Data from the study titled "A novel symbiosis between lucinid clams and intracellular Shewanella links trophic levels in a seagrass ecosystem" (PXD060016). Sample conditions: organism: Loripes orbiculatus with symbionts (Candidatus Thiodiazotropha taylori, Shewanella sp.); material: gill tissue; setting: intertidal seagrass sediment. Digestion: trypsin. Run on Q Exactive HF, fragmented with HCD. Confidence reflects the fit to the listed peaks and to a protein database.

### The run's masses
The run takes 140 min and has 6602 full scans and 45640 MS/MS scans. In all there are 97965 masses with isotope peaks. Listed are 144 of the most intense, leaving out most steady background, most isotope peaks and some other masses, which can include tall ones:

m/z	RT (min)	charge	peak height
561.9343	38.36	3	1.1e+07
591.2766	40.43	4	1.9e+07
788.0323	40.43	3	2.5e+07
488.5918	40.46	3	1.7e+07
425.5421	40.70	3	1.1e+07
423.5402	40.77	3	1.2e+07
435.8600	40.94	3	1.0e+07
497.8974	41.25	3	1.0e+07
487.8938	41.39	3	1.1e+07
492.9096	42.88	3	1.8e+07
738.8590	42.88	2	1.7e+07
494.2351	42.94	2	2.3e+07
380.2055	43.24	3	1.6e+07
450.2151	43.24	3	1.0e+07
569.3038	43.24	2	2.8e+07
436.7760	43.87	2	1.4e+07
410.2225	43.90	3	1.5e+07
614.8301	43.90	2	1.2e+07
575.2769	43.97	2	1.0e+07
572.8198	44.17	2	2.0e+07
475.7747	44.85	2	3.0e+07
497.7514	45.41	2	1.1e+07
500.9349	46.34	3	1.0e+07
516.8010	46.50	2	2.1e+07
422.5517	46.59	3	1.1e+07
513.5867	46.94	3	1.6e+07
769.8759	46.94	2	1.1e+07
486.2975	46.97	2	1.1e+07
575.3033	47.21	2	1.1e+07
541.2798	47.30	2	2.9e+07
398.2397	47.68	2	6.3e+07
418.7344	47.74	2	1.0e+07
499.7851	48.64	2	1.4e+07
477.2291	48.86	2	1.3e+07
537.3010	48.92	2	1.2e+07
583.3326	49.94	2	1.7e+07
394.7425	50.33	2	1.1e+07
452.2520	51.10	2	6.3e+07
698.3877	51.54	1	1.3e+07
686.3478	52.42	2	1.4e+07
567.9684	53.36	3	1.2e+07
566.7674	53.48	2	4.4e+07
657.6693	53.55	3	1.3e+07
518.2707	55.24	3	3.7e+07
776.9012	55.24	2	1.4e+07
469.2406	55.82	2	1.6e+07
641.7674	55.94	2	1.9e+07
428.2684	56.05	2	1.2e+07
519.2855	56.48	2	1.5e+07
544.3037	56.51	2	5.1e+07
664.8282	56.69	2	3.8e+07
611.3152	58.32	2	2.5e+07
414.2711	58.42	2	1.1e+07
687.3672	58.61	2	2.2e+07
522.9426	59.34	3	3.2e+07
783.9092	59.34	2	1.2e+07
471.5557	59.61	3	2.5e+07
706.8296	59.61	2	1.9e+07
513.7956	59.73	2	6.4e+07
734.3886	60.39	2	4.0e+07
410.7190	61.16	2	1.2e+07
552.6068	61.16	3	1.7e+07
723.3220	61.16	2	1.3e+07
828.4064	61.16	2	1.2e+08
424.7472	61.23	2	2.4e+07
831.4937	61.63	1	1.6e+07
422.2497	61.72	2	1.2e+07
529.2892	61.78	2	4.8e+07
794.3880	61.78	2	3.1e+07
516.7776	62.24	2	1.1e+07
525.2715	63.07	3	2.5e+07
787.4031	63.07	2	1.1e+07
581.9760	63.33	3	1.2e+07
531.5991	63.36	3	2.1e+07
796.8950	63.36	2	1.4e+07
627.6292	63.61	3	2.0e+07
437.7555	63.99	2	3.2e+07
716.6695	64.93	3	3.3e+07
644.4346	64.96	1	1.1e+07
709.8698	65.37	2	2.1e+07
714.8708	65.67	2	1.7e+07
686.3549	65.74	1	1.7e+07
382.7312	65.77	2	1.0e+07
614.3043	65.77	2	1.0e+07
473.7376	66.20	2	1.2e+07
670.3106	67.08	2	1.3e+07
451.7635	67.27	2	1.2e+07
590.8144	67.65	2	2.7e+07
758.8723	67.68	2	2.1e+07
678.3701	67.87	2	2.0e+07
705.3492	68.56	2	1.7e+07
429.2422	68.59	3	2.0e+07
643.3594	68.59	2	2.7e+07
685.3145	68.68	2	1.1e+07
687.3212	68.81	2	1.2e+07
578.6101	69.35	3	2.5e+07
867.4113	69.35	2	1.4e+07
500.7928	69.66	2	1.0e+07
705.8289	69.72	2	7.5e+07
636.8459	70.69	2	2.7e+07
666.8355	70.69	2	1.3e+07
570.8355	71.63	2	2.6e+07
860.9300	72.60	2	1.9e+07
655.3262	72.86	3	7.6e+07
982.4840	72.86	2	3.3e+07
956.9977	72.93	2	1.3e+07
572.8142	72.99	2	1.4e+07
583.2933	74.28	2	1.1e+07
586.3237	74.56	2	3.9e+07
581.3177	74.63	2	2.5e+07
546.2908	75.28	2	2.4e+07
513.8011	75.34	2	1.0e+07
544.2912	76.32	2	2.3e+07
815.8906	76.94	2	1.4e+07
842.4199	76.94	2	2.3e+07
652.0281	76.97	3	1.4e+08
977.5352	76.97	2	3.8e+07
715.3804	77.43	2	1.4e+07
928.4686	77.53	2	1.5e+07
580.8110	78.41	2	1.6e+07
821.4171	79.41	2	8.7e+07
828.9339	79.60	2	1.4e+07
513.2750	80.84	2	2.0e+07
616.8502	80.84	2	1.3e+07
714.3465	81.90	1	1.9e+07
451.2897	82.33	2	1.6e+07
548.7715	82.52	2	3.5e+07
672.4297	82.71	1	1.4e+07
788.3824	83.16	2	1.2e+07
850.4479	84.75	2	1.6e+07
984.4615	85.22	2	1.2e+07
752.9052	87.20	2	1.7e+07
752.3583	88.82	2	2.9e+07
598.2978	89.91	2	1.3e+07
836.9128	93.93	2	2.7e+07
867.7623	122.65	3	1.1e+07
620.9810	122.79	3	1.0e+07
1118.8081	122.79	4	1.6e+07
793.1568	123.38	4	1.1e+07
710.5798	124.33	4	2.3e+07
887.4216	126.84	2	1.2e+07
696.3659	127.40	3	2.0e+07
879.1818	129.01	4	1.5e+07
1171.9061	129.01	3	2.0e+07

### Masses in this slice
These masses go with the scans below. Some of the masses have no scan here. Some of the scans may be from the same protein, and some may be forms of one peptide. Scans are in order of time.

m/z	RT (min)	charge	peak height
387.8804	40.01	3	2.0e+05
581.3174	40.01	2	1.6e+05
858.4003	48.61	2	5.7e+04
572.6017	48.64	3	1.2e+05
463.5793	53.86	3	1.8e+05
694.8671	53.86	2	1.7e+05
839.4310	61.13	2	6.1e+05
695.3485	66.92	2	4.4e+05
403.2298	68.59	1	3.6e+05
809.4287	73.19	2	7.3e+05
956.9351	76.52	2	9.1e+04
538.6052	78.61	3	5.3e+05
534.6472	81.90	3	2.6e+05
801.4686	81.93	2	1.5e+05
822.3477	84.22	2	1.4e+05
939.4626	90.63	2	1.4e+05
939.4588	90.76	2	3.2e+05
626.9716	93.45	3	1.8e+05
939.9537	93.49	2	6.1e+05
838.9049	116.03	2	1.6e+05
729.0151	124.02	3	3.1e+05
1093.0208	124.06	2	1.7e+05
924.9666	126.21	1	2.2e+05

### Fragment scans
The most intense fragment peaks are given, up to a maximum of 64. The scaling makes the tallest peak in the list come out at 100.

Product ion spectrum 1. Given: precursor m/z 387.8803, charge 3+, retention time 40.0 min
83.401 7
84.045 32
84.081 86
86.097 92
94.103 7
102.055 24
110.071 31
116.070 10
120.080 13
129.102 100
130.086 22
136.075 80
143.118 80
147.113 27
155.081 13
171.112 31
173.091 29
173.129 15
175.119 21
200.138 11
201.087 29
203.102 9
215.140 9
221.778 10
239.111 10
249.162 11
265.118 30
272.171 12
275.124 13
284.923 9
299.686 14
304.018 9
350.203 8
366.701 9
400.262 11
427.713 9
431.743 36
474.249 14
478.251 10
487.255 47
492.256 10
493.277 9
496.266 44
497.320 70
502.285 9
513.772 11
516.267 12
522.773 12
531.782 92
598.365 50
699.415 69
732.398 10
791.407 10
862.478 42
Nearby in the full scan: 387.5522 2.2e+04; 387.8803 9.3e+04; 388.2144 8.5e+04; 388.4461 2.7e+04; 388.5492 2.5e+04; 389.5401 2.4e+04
Plausible peptides:
- VAEYTTPKRP (prob. 99%)
From: Uncharacterized protein (JAZ07_16105, A0A9E4U1F9, Candidatus Thiodiazotropha)
Peak assignments: 531.782 (y9 2+), 84.081 (imm(K-NH3)), 143.118 (a2), 136.075 (imm(Y)), 497.320 (y4), 699.415 (y6), 598.365 (y5), 487.255 (y8-H2O 2+), 496.266 (y8 2+), 862.478 (y7), 431.743 (y7 2+), 84.045 (imm(E-H2O)), 171.112 (b2), 265.118 (internal-YT), 201.087 (internal-AE), 173.091 (internal-AE-CO), 102.055 (imm(E)), 299.686 (y5 2+), 522.773 (y9-H2O 2+), 272.171 (y2), 249.162 (y4 2+), 400.262 (y3), 116.070 (y1), 203.102 (internal-TT)

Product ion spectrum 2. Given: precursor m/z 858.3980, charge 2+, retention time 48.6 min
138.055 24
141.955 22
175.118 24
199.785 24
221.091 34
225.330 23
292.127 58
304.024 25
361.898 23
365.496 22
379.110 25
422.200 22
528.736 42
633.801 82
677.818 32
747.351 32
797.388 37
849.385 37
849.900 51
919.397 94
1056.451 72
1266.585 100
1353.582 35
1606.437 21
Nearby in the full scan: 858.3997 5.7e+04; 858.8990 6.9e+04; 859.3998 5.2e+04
Plausible peptides:
- GYAASPLHGDMNQQAR (prob. 90%)
Peak assignments: 1266.585 (y11), 919.397 (y8), 633.801 (y11 2+), 1056.451 (y9), 292.127 (b3), 528.736 (y9 2+), 849.385 (precursor-H2O 2+), 797.388 (b8), 221.091 (b2), 747.351 (y6), 175.118 (y1)

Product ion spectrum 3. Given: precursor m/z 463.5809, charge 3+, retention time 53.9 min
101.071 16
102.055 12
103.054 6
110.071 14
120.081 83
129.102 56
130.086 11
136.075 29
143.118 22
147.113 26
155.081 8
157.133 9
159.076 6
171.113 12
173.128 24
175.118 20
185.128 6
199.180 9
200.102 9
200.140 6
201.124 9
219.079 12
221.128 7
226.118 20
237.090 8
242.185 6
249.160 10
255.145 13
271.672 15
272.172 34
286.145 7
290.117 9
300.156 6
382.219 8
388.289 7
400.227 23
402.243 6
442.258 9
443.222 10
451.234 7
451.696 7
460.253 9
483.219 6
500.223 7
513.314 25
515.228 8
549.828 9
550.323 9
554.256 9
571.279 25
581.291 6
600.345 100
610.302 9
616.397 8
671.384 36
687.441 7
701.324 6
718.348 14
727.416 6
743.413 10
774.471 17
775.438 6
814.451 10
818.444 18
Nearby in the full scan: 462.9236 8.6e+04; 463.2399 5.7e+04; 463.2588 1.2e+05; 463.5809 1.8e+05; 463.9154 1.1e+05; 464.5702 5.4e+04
Plausible peptides:
- DKQAQFASLQPR (prob. 98%)
Peak assignments: 600.345 (y5), 120.081 (imm(F)), 671.384 (y6), 272.172 (y2), 571.279 (b5), 513.314 (y4), 173.128 (internal-SL-CO), 400.227 (y3), 226.118 (b2-H2O), 175.118 (y1), 818.444 (y7), 101.071 (imm(Q)), 718.348 (b6), 255.145 (y2-NH3), 443.222 (b4), 201.124 (internal-SL), 554.256 (b5-NH3), 200.102 (internal-QA), 382.219 (y3-H2O), 286.145 (b5 2+), 159.076 (internal-AS), 701.324 (b6-NH3)

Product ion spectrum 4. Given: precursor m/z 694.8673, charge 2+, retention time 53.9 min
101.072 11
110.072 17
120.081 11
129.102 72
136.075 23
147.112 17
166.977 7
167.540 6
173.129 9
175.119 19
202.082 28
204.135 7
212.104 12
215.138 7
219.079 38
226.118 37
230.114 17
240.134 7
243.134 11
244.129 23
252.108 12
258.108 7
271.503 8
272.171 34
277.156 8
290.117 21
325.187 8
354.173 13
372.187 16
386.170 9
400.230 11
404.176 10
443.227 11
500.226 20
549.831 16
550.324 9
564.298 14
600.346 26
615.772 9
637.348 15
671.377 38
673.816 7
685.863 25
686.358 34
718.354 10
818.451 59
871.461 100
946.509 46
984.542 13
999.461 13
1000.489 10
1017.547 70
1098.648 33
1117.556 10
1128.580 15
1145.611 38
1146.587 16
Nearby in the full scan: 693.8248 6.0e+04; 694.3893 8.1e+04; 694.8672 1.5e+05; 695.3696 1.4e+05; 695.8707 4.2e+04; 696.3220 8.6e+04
Same neutral mass as scan 3, at another charge and at about the same time. Recurring here: that scan's b4, b6, y1, y2, y3, y5, y6 and y7.
Plausible peptides:
- DKQAQFASLQPR (prob. 99%)
Peak assignments: 1017.547 (y9), 818.451 (y7), 946.509 (y8), 1145.611 (y10), 671.377 (y6), 226.118 (b2-H2O), 272.171 (y2), 686.358 (precursor-NH3 2+), 600.346 (y5), 685.863 (precursor-H2O 2+), 244.129 (b2), 175.119 (y1), 372.187 (b3), 1128.580 (y10-NH3), 637.348 (y11 2+), 564.298 (y10-H2O 2+), 354.173 (b3-H2O), 400.230 (y3), 120.081 (imm(F)), 101.072 (imm(Q)), 443.227 (b4), 1117.556 (b10), 718.354 (b6)

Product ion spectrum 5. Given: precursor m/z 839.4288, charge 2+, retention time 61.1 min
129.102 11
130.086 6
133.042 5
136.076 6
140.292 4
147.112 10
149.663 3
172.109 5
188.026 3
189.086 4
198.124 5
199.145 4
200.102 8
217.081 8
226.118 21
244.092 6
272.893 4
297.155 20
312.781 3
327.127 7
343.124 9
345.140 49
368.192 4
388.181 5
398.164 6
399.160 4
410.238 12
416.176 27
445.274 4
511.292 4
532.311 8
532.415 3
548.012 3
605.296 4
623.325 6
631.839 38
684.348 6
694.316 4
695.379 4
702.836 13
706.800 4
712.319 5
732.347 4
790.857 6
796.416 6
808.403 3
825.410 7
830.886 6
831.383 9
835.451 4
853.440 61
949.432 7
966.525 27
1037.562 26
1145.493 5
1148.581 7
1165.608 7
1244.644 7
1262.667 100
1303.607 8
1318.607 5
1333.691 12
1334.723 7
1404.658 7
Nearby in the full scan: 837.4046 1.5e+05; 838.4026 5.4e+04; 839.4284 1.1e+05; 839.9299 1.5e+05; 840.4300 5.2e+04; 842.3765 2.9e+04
Plausible peptides:
- TDQAPQAIGTYSQAVK (prob. 99%)
From: RidA family protein (JAZ07_11290, A0A9E4KD69, Candidatus Thiodiazotropha)
Peak assignments: 1262.667 (y12), 853.440 (y8), 345.140 (b3), 631.839 (y12 2+), 416.176 (b4), 966.525 (y9), 1037.562 (y10), 226.118 (internal-PQ), 297.155 (internal-QAP), 1333.691 (y13), 410.238 (internal-PQAI), 129.102 (y1-H2O), 147.112 (y1), 200.102 (internal-QA), 217.081 (b2), 532.311 (y5), 1165.608 (y11), 1148.581 (y11-NH3), 825.410 (b8), 1244.644 (y12-H2O), 327.127 (b3-H2O), 130.086 (y1-NH3), 244.092 (internal-DQ), 398.164 (b4-H2O), 136.076 (imm(Y)), 623.325 (y12-NH3 2+), 796.416 (y7), 172.109 (internal-QA-CO), 388.181 (a4), 712.319 (b7), 198.124 (internal-PQ-CO), 694.316 (b7-H2O), 695.379 (y6), 368.192 (internal-APQA), 189.086 (a2), 445.274 (y4)

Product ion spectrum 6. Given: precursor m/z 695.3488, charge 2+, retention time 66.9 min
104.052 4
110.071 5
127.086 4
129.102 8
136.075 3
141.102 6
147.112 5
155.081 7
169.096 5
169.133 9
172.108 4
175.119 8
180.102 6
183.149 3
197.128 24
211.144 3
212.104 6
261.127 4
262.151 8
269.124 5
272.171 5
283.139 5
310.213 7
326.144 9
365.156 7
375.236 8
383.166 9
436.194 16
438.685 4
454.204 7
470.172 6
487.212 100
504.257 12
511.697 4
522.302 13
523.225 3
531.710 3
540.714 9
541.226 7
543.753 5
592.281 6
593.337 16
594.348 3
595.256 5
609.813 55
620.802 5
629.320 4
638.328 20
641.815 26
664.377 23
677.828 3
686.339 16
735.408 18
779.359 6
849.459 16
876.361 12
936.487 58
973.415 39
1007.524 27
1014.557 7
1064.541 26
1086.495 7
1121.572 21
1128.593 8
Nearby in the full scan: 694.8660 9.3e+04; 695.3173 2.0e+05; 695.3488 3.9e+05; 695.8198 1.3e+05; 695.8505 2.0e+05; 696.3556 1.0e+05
Plausible peptides:
- GGGPGGASNAAAFLSR (prob. 99%)
Peak assignments: 936.487 (y9), 609.813 (y13 2+), 1007.524 (y10), 1064.541 (y11), 664.377 (y6), 1121.572 (y12), 638.328 (y14 2+), 735.408 (y7), 849.459 (y8), 593.337 (y5), 686.339 (precursor-H2O 2+), 436.194 (b7-H2O), 522.302 (y4), 504.257 (y10 2+), 326.144 (b5), 383.166 (b6), 375.236 (y3), 175.119 (y1), 262.151 (y2), 365.156 (b6-H2O), 155.081 (internal-GP), 541.226 (b8), 454.204 (b7), 212.104 (internal-GGP), 283.139 (internal-PGGA), 269.124 (b4), 127.086 (internal-GP-CO), 629.320 (y14-H2O 2+), 523.225 (b8-H2O)

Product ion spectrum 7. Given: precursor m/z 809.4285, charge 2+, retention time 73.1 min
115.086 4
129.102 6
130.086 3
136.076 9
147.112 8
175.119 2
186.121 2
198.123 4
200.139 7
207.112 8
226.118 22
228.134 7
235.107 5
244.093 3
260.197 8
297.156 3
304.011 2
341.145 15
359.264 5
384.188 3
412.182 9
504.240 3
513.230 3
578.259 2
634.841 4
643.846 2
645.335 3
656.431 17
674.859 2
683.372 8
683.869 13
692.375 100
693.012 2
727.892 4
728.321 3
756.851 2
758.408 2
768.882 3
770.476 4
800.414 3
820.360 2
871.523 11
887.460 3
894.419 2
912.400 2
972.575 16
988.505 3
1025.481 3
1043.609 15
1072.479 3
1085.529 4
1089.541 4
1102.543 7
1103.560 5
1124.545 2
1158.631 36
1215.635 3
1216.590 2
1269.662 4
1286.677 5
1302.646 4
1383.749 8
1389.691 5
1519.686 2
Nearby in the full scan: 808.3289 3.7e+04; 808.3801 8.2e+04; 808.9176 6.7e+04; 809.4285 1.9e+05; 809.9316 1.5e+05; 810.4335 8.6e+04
Plausible peptides:
- YAPQDATTNPSLVLK (prob. 99%)
Peak assignments: 692.375 (y13 2+), 1158.631 (y11), 226.118 (internal-PQ), 656.431 (y6), 972.575 (y9), 341.145 (internal-PQD), 1043.609 (y10), 683.869 (y13-NH3 2+), 871.523 (y8), 412.182 (internal-APQD), 136.076 (imm(Y)), 260.197 (y2), 683.372 (y13-H2O 2+), 147.112 (y1), 1383.749 (y13), 207.112 (a2), 129.102 (y1-H2O), 235.107 (b2), 359.264 (y3), 198.123 (internal-PQ-CO), 770.476 (y7), 634.841 (y12-H2O 2+), 727.892 (y14 2+), 1269.662 (y12-NH3), 513.230 (internal-PQDAT), 130.086 (y1-NH3), 297.156 (internal-APQ), 800.414 (precursor-H2O 2+), 244.093 (internal-QD), 643.846 (y12 2+)

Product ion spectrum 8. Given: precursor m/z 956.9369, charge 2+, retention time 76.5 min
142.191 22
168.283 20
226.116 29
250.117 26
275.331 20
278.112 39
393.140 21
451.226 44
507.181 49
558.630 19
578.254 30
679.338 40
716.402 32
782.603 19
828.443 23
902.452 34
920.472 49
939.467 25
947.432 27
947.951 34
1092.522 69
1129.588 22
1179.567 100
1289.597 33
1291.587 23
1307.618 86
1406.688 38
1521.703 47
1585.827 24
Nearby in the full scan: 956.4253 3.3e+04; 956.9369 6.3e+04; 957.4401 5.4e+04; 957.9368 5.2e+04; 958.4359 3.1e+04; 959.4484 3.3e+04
Plausible peptides:
- NYNDVQSGDQIEVFER (prob. 99%)
From: Translation initiation factor IF-2 (infB, A0A9E4KGS5, Candidatus Thiodiazotropha)
Peak assignments: 1179.567 (y10), 1307.618 (y11), 1092.522 (y9), 920.472 (y7), 507.181 (b4), 1521.703 (y13), 451.226 (y3), 679.338 (y5), 278.112 (b2), 1406.688 (y12), 1289.597 (y11-H2O), 250.117 (a2), 393.140 (internal-YND)

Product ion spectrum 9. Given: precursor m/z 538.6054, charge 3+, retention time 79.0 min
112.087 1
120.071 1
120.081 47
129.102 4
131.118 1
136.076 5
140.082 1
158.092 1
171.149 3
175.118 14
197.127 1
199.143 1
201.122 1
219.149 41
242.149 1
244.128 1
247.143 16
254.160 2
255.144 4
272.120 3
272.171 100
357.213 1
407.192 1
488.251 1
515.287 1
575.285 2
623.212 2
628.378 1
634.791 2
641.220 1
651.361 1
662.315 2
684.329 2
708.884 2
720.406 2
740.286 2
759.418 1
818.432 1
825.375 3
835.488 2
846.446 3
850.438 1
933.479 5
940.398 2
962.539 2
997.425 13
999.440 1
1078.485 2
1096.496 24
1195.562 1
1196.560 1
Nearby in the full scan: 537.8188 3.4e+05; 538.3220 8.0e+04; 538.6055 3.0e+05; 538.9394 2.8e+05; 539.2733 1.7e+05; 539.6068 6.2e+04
Plausible peptides:
- FVVGDYSSMIKDPR (prob. 99%)
From: SCP-2 sterol transfer family protein (JAZ07_15750, A0A9E4N4I3, Candidatus Thiodiazotropha)
Peak assignments: 272.171 (y2), 120.081 (imm(F)), 219.149 (a2), 247.143 (b2), 175.118 (y1), 933.479 (y8), 136.076 (imm(Y)), 255.144 (y2-NH3), 171.149 (internal-VV-CO), 846.446 (y7), 684.329 (y12 2+), 634.791 (y11 2+), 254.160 (y2-H2O), 112.087 (imm(R-NH3)), 488.251 (internal-MIKD), 628.378 (y5), 158.092 (y1-NH3), 515.287 (y4), 244.128 (internal-KD), 199.143 (internal-VV), 759.418 (y6), 357.213 (internal-IKD)

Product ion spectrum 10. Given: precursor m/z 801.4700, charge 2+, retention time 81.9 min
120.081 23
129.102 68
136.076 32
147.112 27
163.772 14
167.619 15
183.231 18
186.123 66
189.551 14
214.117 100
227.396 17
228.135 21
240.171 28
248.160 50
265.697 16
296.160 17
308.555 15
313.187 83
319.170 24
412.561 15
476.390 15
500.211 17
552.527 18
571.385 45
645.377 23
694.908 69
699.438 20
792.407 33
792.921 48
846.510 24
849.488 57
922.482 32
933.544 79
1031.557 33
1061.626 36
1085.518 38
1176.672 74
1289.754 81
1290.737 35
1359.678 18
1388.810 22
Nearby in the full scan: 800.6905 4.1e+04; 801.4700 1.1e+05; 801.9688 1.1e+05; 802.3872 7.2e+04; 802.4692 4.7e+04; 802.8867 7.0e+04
Plausible peptides:
- NVVLDKSFGAPLITK (prob. 99%)
Peak assignments: 214.117 (b2), 313.187 (b3), 1289.754 (y12), 933.544 (y9), 1176.672 (y11), 694.908 (y13 2+), 129.102 (y1-H2O), 186.123 (a2), 248.160 (y2), 571.385 (y5), 1061.626 (y10), 1031.557 (b10), 147.112 (y1), 846.510 (y8), 120.081 (imm(F)), 645.377 (y12 2+), 1388.810 (y13), 699.438 (y7), 296.160 (b3-NH3)

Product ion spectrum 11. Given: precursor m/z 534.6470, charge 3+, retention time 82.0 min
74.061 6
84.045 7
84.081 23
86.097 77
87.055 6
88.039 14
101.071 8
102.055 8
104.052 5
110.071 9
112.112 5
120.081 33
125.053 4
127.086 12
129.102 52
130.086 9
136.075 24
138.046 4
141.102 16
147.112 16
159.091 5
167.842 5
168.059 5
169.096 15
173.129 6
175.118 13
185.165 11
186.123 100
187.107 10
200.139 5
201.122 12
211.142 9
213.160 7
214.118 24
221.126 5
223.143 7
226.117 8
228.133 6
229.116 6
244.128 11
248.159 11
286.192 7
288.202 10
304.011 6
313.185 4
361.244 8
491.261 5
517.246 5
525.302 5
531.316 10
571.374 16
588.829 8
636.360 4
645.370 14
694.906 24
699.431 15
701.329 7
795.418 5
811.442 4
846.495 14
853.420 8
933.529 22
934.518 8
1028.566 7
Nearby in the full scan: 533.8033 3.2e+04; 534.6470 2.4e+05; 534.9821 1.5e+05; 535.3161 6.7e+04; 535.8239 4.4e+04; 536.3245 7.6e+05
Same neutral mass as scan 10, in a different charge state and at about the same time. The peaks in common include that scan's y1, y2, y5, y7, y8, y9, y12 2+ and y13 2+.
Plausible peptides:
- NVVLDKSFGAPLITK (prob. 99%)
Peak assignments: 186.123 (a2), 86.097 (imm(L/I)), 129.102 (y1-H2O), 120.081 (imm(F)), 694.906 (y13 2+), 214.118 (b2), 84.081 (imm(K-NH3)), 933.529 (y9), 147.112 (y1), 141.102 (internal-AP-CO), 571.374 (y5), 169.096 (internal-AP), 699.431 (y7), 88.039 (imm(D)), 645.370 (y12 2+), 846.495 (y8), 201.122 (internal-LD-CO), 248.159 (y2), 244.128 (internal-DK), 185.165 (internal-VL-CO), 531.316 (y10 2+), 130.086 (y1-NH3), 211.142 (internal-PL), 226.117 (internal-GAP), 361.244 (y3), 588.829 (y11 2+), 213.160 (internal-VL), 286.192 (y5 2+), 74.061 (y1 2+), 229.116 (internal-LD), 87.055 (a1), 313.185 (b3), 636.360 (y12-H2O 2+)

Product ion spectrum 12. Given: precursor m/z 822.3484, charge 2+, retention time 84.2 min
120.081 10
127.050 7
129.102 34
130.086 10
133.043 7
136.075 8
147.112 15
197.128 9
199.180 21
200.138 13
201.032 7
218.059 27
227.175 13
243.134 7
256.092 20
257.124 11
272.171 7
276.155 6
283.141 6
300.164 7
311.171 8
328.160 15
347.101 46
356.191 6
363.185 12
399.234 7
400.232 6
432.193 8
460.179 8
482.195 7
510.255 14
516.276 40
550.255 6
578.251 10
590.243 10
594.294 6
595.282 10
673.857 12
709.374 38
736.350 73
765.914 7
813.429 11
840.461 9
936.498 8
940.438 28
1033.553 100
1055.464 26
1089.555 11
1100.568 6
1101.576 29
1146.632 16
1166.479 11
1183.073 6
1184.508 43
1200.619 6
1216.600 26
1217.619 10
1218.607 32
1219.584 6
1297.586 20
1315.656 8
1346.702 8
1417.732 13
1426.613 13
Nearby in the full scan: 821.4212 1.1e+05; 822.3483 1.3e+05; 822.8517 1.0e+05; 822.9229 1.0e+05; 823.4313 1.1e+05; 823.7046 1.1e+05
Plausible peptides:
- GC[Carbamidomethyl]ELEDGFPEFTDK (prob. 99%)
Peak assignments: 736.350 (y6), 347.101 (b3), 1184.508 (y10), 129.102 (y1-H2O), 940.438 (y8), 218.059 (b2), 1055.464 (y9), 1297.586 (y11), 147.112 (y1), 510.255 (y4), 363.185 (y3), 590.243 (internal-PEFTD), 130.086 (y1-NH3), 120.081 (imm(F)), 432.193 (a4), 460.179 (b4), 133.043 (imm(C(cam)))

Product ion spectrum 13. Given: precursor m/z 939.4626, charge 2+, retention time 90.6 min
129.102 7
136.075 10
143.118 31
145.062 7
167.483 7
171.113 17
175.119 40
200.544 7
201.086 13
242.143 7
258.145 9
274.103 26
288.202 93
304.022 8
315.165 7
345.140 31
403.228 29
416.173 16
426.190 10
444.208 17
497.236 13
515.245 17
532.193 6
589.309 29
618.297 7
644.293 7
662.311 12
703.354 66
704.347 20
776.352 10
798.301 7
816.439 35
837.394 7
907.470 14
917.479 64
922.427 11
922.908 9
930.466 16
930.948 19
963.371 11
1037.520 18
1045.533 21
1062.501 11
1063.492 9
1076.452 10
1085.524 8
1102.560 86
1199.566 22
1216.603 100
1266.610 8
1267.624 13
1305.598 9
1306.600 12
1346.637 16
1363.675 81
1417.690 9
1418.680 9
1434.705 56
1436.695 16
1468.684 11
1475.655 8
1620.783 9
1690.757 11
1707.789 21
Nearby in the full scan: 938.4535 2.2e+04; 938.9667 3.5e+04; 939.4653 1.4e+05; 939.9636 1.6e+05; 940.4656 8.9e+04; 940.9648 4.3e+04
Plausible peptides:
- AVSGEAFNGQTLNWDIR (prob. 99%)
From: SCP-2 sterol transfer family protein (JAZ07_15750, A0A9E4N4I3, Candidatus Thiodiazotropha)
Peak assignments: 1216.603 (y10), 288.202 (y2), 1102.560 (y9), 1363.675 (y11), 703.354 (y5), 917.479 (y7), 1434.705 (y12), 175.119 (y1), 816.439 (y6), 143.118 (a2), 345.140 (internal-SGEA), 403.228 (y3), 589.309 (y4), 274.103 (internal-SGE), 1199.566 (y10-NH3), 1045.533 (y8), 1707.789 (y15), 930.948 (precursor-NH3 2+), 171.113 (b2), 444.208 (b5), 515.245 (b6), 930.466 (precursor-H2O 2+), 1346.637 (y11-NH3), 497.236 (b6-H2O), 201.086 (internal-EA), 662.311 (b7), 1690.757 (y15-NH3), 776.352 (b8), 1620.783 (y14), 1417.690 (y12-NH3), 258.145 (b3), 1085.524 (y9-NH3), 145.062 (internal-SG), 315.165 (b4), 644.293 (b7-H2O)

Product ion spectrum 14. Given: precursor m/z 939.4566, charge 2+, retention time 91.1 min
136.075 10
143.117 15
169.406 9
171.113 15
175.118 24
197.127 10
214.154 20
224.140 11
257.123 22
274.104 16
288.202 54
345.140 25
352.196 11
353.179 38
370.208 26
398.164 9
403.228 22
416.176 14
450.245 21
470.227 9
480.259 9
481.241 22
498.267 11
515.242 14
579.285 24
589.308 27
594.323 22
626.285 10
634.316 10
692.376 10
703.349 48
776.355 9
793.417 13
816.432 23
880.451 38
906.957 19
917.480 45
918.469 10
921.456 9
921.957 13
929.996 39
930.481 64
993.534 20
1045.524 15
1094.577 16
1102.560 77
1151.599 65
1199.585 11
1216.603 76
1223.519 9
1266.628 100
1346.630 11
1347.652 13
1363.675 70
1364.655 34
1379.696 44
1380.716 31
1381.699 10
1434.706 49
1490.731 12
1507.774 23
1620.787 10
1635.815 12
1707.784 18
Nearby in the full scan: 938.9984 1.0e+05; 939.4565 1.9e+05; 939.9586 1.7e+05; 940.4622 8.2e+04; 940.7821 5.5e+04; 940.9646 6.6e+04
Same precursor as scan 13 and at about the same time. The peaks in common include scan 13's y4, y5, y6, y7, y9, y10, y11 and y12.
Plausible peptides:
- AVSGEAFNGQTLNWDIR (prob. 90%)
From: SCP-2 sterol transfer family protein (JAZ07_15750, A0A9E4N4I3, Candidatus Thiodiazotropha)
Peak assignments: 1102.560 (y9), 1216.603 (y10), 1363.675 (y11), 288.202 (y2), 1434.706 (y12), 703.349 (y5), 917.480 (y7), 589.308 (y4), 345.140 (internal-SGEA), 175.118 (y1), 816.432 (y6), 403.228 (y3), 274.104 (internal-SGE), 171.113 (b2), 143.117 (a2), 515.242 (b6), 1199.585 (y10-NH3), 776.355 (b8)

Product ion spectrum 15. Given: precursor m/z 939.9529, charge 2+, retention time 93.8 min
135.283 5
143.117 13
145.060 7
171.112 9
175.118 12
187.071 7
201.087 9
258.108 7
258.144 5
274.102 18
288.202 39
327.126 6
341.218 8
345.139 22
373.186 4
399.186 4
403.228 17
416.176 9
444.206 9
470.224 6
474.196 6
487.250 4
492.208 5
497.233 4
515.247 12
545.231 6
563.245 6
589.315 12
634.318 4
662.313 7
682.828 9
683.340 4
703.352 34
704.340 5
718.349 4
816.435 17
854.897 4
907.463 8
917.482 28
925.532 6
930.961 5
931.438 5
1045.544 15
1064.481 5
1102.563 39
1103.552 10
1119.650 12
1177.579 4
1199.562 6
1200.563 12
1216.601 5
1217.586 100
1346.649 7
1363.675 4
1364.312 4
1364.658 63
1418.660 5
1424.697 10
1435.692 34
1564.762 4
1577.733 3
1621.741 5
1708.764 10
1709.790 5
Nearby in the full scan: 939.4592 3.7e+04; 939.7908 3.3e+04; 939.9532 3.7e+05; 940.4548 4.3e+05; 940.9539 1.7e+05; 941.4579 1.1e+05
Relative to scan 13, this peptide measures about 0.98 Da heavier. Recurring here: that scan's y1, y2, y3, y5, y6, y7, y8 and y9. Shifted by that mass: that scan's y10 to 1217.586, y11 to 1364.658, y12 to 1435.692, y14 to 1621.741.
Plausible peptides:
- AVSGEAFN[Deamidated]GQTLNWDIR (prob. 99%)
From: SCP-2 sterol transfer family protein (JAZ07_15750, A0A9E4N4I3, Candidatus Thiodiazotropha)
Peak assignments: 1217.586 (y10), 1364.658 (y11), 1102.563 (y9), 288.202 (y2), 1435.692 (y12), 703.352 (y5), 917.482 (y7), 345.139 (internal-SGEA), 274.102 (internal-SGE), 403.228 (y3), 816.435 (y6), 1045.544 (y8), 143.117 (a2), 175.118 (y1), 515.247 (b6), 1200.563 (y10-NH3), 171.112 (b2), 682.828 (y11 2+), 201.087 (internal-EA), 444.206 (b5), 187.071 (internal-GE), 1346.649 (y11-H2O), 145.060 (internal-SG), 662.313 (b7), 258.108 (internal-GEA), 1621.741 (y14), 931.438 (precursor-NH3 2+), 258.144 (b3), 1418.660 (y12-NH3), 854.897 (y15 2+), 487.250 (a6), 718.349 (y12 2+), 634.318 (a7), 497.233 (b6-H2O)

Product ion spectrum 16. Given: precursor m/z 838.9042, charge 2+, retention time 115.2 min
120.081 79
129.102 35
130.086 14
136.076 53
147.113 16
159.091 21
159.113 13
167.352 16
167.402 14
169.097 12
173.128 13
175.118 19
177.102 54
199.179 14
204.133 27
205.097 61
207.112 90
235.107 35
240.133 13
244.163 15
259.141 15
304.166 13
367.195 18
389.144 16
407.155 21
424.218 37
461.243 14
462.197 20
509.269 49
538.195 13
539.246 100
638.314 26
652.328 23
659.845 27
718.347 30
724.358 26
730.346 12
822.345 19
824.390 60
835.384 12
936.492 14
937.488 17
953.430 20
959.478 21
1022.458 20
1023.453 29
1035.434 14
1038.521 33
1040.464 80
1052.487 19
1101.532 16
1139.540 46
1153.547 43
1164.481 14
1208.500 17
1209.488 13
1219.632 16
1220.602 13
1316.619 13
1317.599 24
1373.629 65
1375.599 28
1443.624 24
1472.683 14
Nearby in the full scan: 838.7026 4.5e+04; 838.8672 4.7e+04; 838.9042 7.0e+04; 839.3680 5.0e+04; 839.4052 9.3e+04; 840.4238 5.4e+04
Plausible peptides:
- GFVGYDTIWESFQK (prob. 99%)
From: Uncharacterized protein (JAZ07_16105, A0A9E4U1F9, Candidatus Thiodiazotropha)
Peak assignments: 120.081 (imm(F)), 1373.629 (y11), 205.097 (b2), 824.390 (y6), 177.102 (a2), 136.076 (imm(Y)), 509.269 (y4), 1153.547 (y9), 129.102 (y1-H2O), 1038.521 (y8), 638.314 (y5), 159.091 (imm(W)), 937.488 (y7), 147.113 (y1), 130.086 (y1-NH3), 1472.683 (y12), 304.166 (b3), 1316.619 (y10), 835.384 (b8-H2O)

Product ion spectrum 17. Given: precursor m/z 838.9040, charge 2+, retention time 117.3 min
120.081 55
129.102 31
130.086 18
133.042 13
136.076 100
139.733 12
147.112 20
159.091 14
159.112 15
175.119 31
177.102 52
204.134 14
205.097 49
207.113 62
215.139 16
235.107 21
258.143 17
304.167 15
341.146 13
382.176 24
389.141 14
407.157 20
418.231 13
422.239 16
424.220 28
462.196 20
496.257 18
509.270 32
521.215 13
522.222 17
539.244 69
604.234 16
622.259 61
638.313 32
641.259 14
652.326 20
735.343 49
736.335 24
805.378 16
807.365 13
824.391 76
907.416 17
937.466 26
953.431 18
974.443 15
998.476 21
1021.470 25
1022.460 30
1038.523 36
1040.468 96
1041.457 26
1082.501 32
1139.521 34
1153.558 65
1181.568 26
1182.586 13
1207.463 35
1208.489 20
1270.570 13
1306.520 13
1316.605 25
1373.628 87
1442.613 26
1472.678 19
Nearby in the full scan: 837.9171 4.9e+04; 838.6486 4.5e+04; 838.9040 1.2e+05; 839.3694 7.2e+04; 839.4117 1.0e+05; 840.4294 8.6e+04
Same precursor as scan 16, but 2 min later. Shared peaks include that scan's y4, y5, y6, y8, y9, y10, y11 and y12.
Plausible peptides:
- GFVGYDTIWESFQK (prob. 99%)
From: Uncharacterized protein (JAZ07_16105, A0A9E4U1F9, Candidatus Thiodiazotropha)
Peak assignments: 136.076 (imm(Y)), 1373.628 (y11), 824.391 (y6), 1153.558 (y9), 207.113 (internal-SF-CO), 120.081 (imm(F)), 177.102 (a2), 205.097 (b2), 1038.523 (y8), 509.270 (y4), 638.313 (y5), 129.102 (y1-H2O), 937.466 (y7), 1021.470 (b9-H2O), 1316.605 (y10), 235.107 (internal-SF), 147.112 (y1), 1472.678 (y12), 130.086 (y1-NH3), 258.143 (y2-NH3), 422.239 (y3), 215.139 (internal-TI), 304.167 (b3), 159.091 (imm(W)), 807.365 (y6-NH3)

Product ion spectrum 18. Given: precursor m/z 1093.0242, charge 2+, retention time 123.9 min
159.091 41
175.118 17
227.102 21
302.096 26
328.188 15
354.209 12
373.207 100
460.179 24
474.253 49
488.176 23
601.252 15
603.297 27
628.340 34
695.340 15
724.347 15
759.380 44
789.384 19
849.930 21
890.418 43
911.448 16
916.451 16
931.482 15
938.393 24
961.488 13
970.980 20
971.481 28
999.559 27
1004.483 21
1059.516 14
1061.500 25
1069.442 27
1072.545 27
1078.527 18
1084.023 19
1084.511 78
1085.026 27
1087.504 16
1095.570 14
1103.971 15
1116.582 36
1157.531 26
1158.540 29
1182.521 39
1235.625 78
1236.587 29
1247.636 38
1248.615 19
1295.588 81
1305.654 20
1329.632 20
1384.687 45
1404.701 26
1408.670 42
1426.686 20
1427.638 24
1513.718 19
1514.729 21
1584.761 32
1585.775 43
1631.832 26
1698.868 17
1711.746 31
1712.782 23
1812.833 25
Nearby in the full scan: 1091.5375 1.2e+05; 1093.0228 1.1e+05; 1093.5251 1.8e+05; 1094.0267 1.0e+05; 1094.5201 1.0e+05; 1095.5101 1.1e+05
Plausible peptides:
- DEGWLAEHMLIMGVETPEK (prob. 99%)
From: Phosphoenolpyruvate carboxykinase [GTP] (pckG, A0A9E4TSE1, Candidatus Thiodiazotropha)
Peak assignments: 373.207 (y3), 1295.588 (b11), 1084.511 (precursor-NH3 2+), 474.253 (y4), 1384.687 (y12), 759.380 (y7), 890.418 (y8), 1585.775 (y14 isotope), 159.091 (imm(W)), 1182.521 (b10), 1247.636 (y11), 1116.582 (y10), 1584.761 (y14), 1711.746 (b15), 971.481 (y17 2+ isotope), 1069.442 (b9), 603.297 (y5), 302.096 (b3), 1812.833 (b16), 460.179 (a4), 938.393 (b8), 488.176 (b4), 227.102 (internal-PE), 1514.729 (y13 isotope), 970.980 (y17 2+), 1513.718 (y13), 1084.023 (precursor-H2O 2+), 601.252 (b5)

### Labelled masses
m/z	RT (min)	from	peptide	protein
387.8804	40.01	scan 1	VAEYTTPKRP	Uncharacterized protein (A0A9E4U1F9)
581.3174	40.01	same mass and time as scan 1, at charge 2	VAEYTTPKRP	Uncharacterized protein (A0A9E4U1F9)
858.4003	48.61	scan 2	GYAASPLHGDMNQQAR	-
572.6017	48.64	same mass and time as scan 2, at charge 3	GYAASPLHGDMNQQAR	-
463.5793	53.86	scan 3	DKQAQFASLQPR	-
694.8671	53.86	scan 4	DKQAQFASLQPR	-
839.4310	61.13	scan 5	TDQAPQAIGTYSQAVK	RidA family protein (A0A9E4KD69)
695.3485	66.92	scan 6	GGGPGGASNAAAFLSR	-
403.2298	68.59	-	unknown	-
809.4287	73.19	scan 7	YAPQDATTNPSLVLK	-
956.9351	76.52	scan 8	NYNDVQSGDQIEVFER	infB
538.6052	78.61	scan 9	FVVGDYSSMIKDPR	SCP-2 sterol transfer family protein (A0A9E4N4I3)
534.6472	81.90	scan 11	NVVLDKSFGAPLITK	-
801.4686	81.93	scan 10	NVVLDKSFGAPLITK	-
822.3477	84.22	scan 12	GC[Carbamidomethyl]ELEDGFPEFTDK	-
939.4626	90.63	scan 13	AVSGEAFNGQTLNWDIR	SCP-2 sterol transfer family protein (A0A9E4N4I3)
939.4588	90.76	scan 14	AVSGEAFNGQTLNWDIR	SCP-2 sterol transfer family protein (A0A9E4N4I3)
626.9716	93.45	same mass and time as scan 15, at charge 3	AVSGEAFN[Deamidated]GQTLNWDIR	SCP-2 sterol transfer family protein (A0A9E4N4I3)
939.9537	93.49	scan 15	AVSGEAFN[Deamidated]GQTLNWDIR	SCP-2 sterol transfer family protein (A0A9E4N4I3)
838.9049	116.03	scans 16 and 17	GFVGYDTIWESFQK	Uncharacterized protein (A0A9E4U1F9)
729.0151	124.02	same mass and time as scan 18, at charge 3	DEGWLAEHMLIMGVETPEK	pckG
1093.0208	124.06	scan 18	DEGWLAEHMLIMGVETPEK	pckG
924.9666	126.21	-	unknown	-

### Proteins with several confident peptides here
- Scans 1, 16 and 17: 2 peptides of Uncharacterized protein (JAZ07_16105, A0A9E4U1F9, Candidatus Thiodiazotropha). These scans cover residues 30-53 of its 53 residues.
- Scans 9, 13, 14 and 15: 2 peptides of SCP-2 sterol transfer family protein (JAZ07_15750, A0A9E4N4I3, Candidatus Thiodiazotropha). These scans cover residues 41-57 and 87-100 of its 115 residues.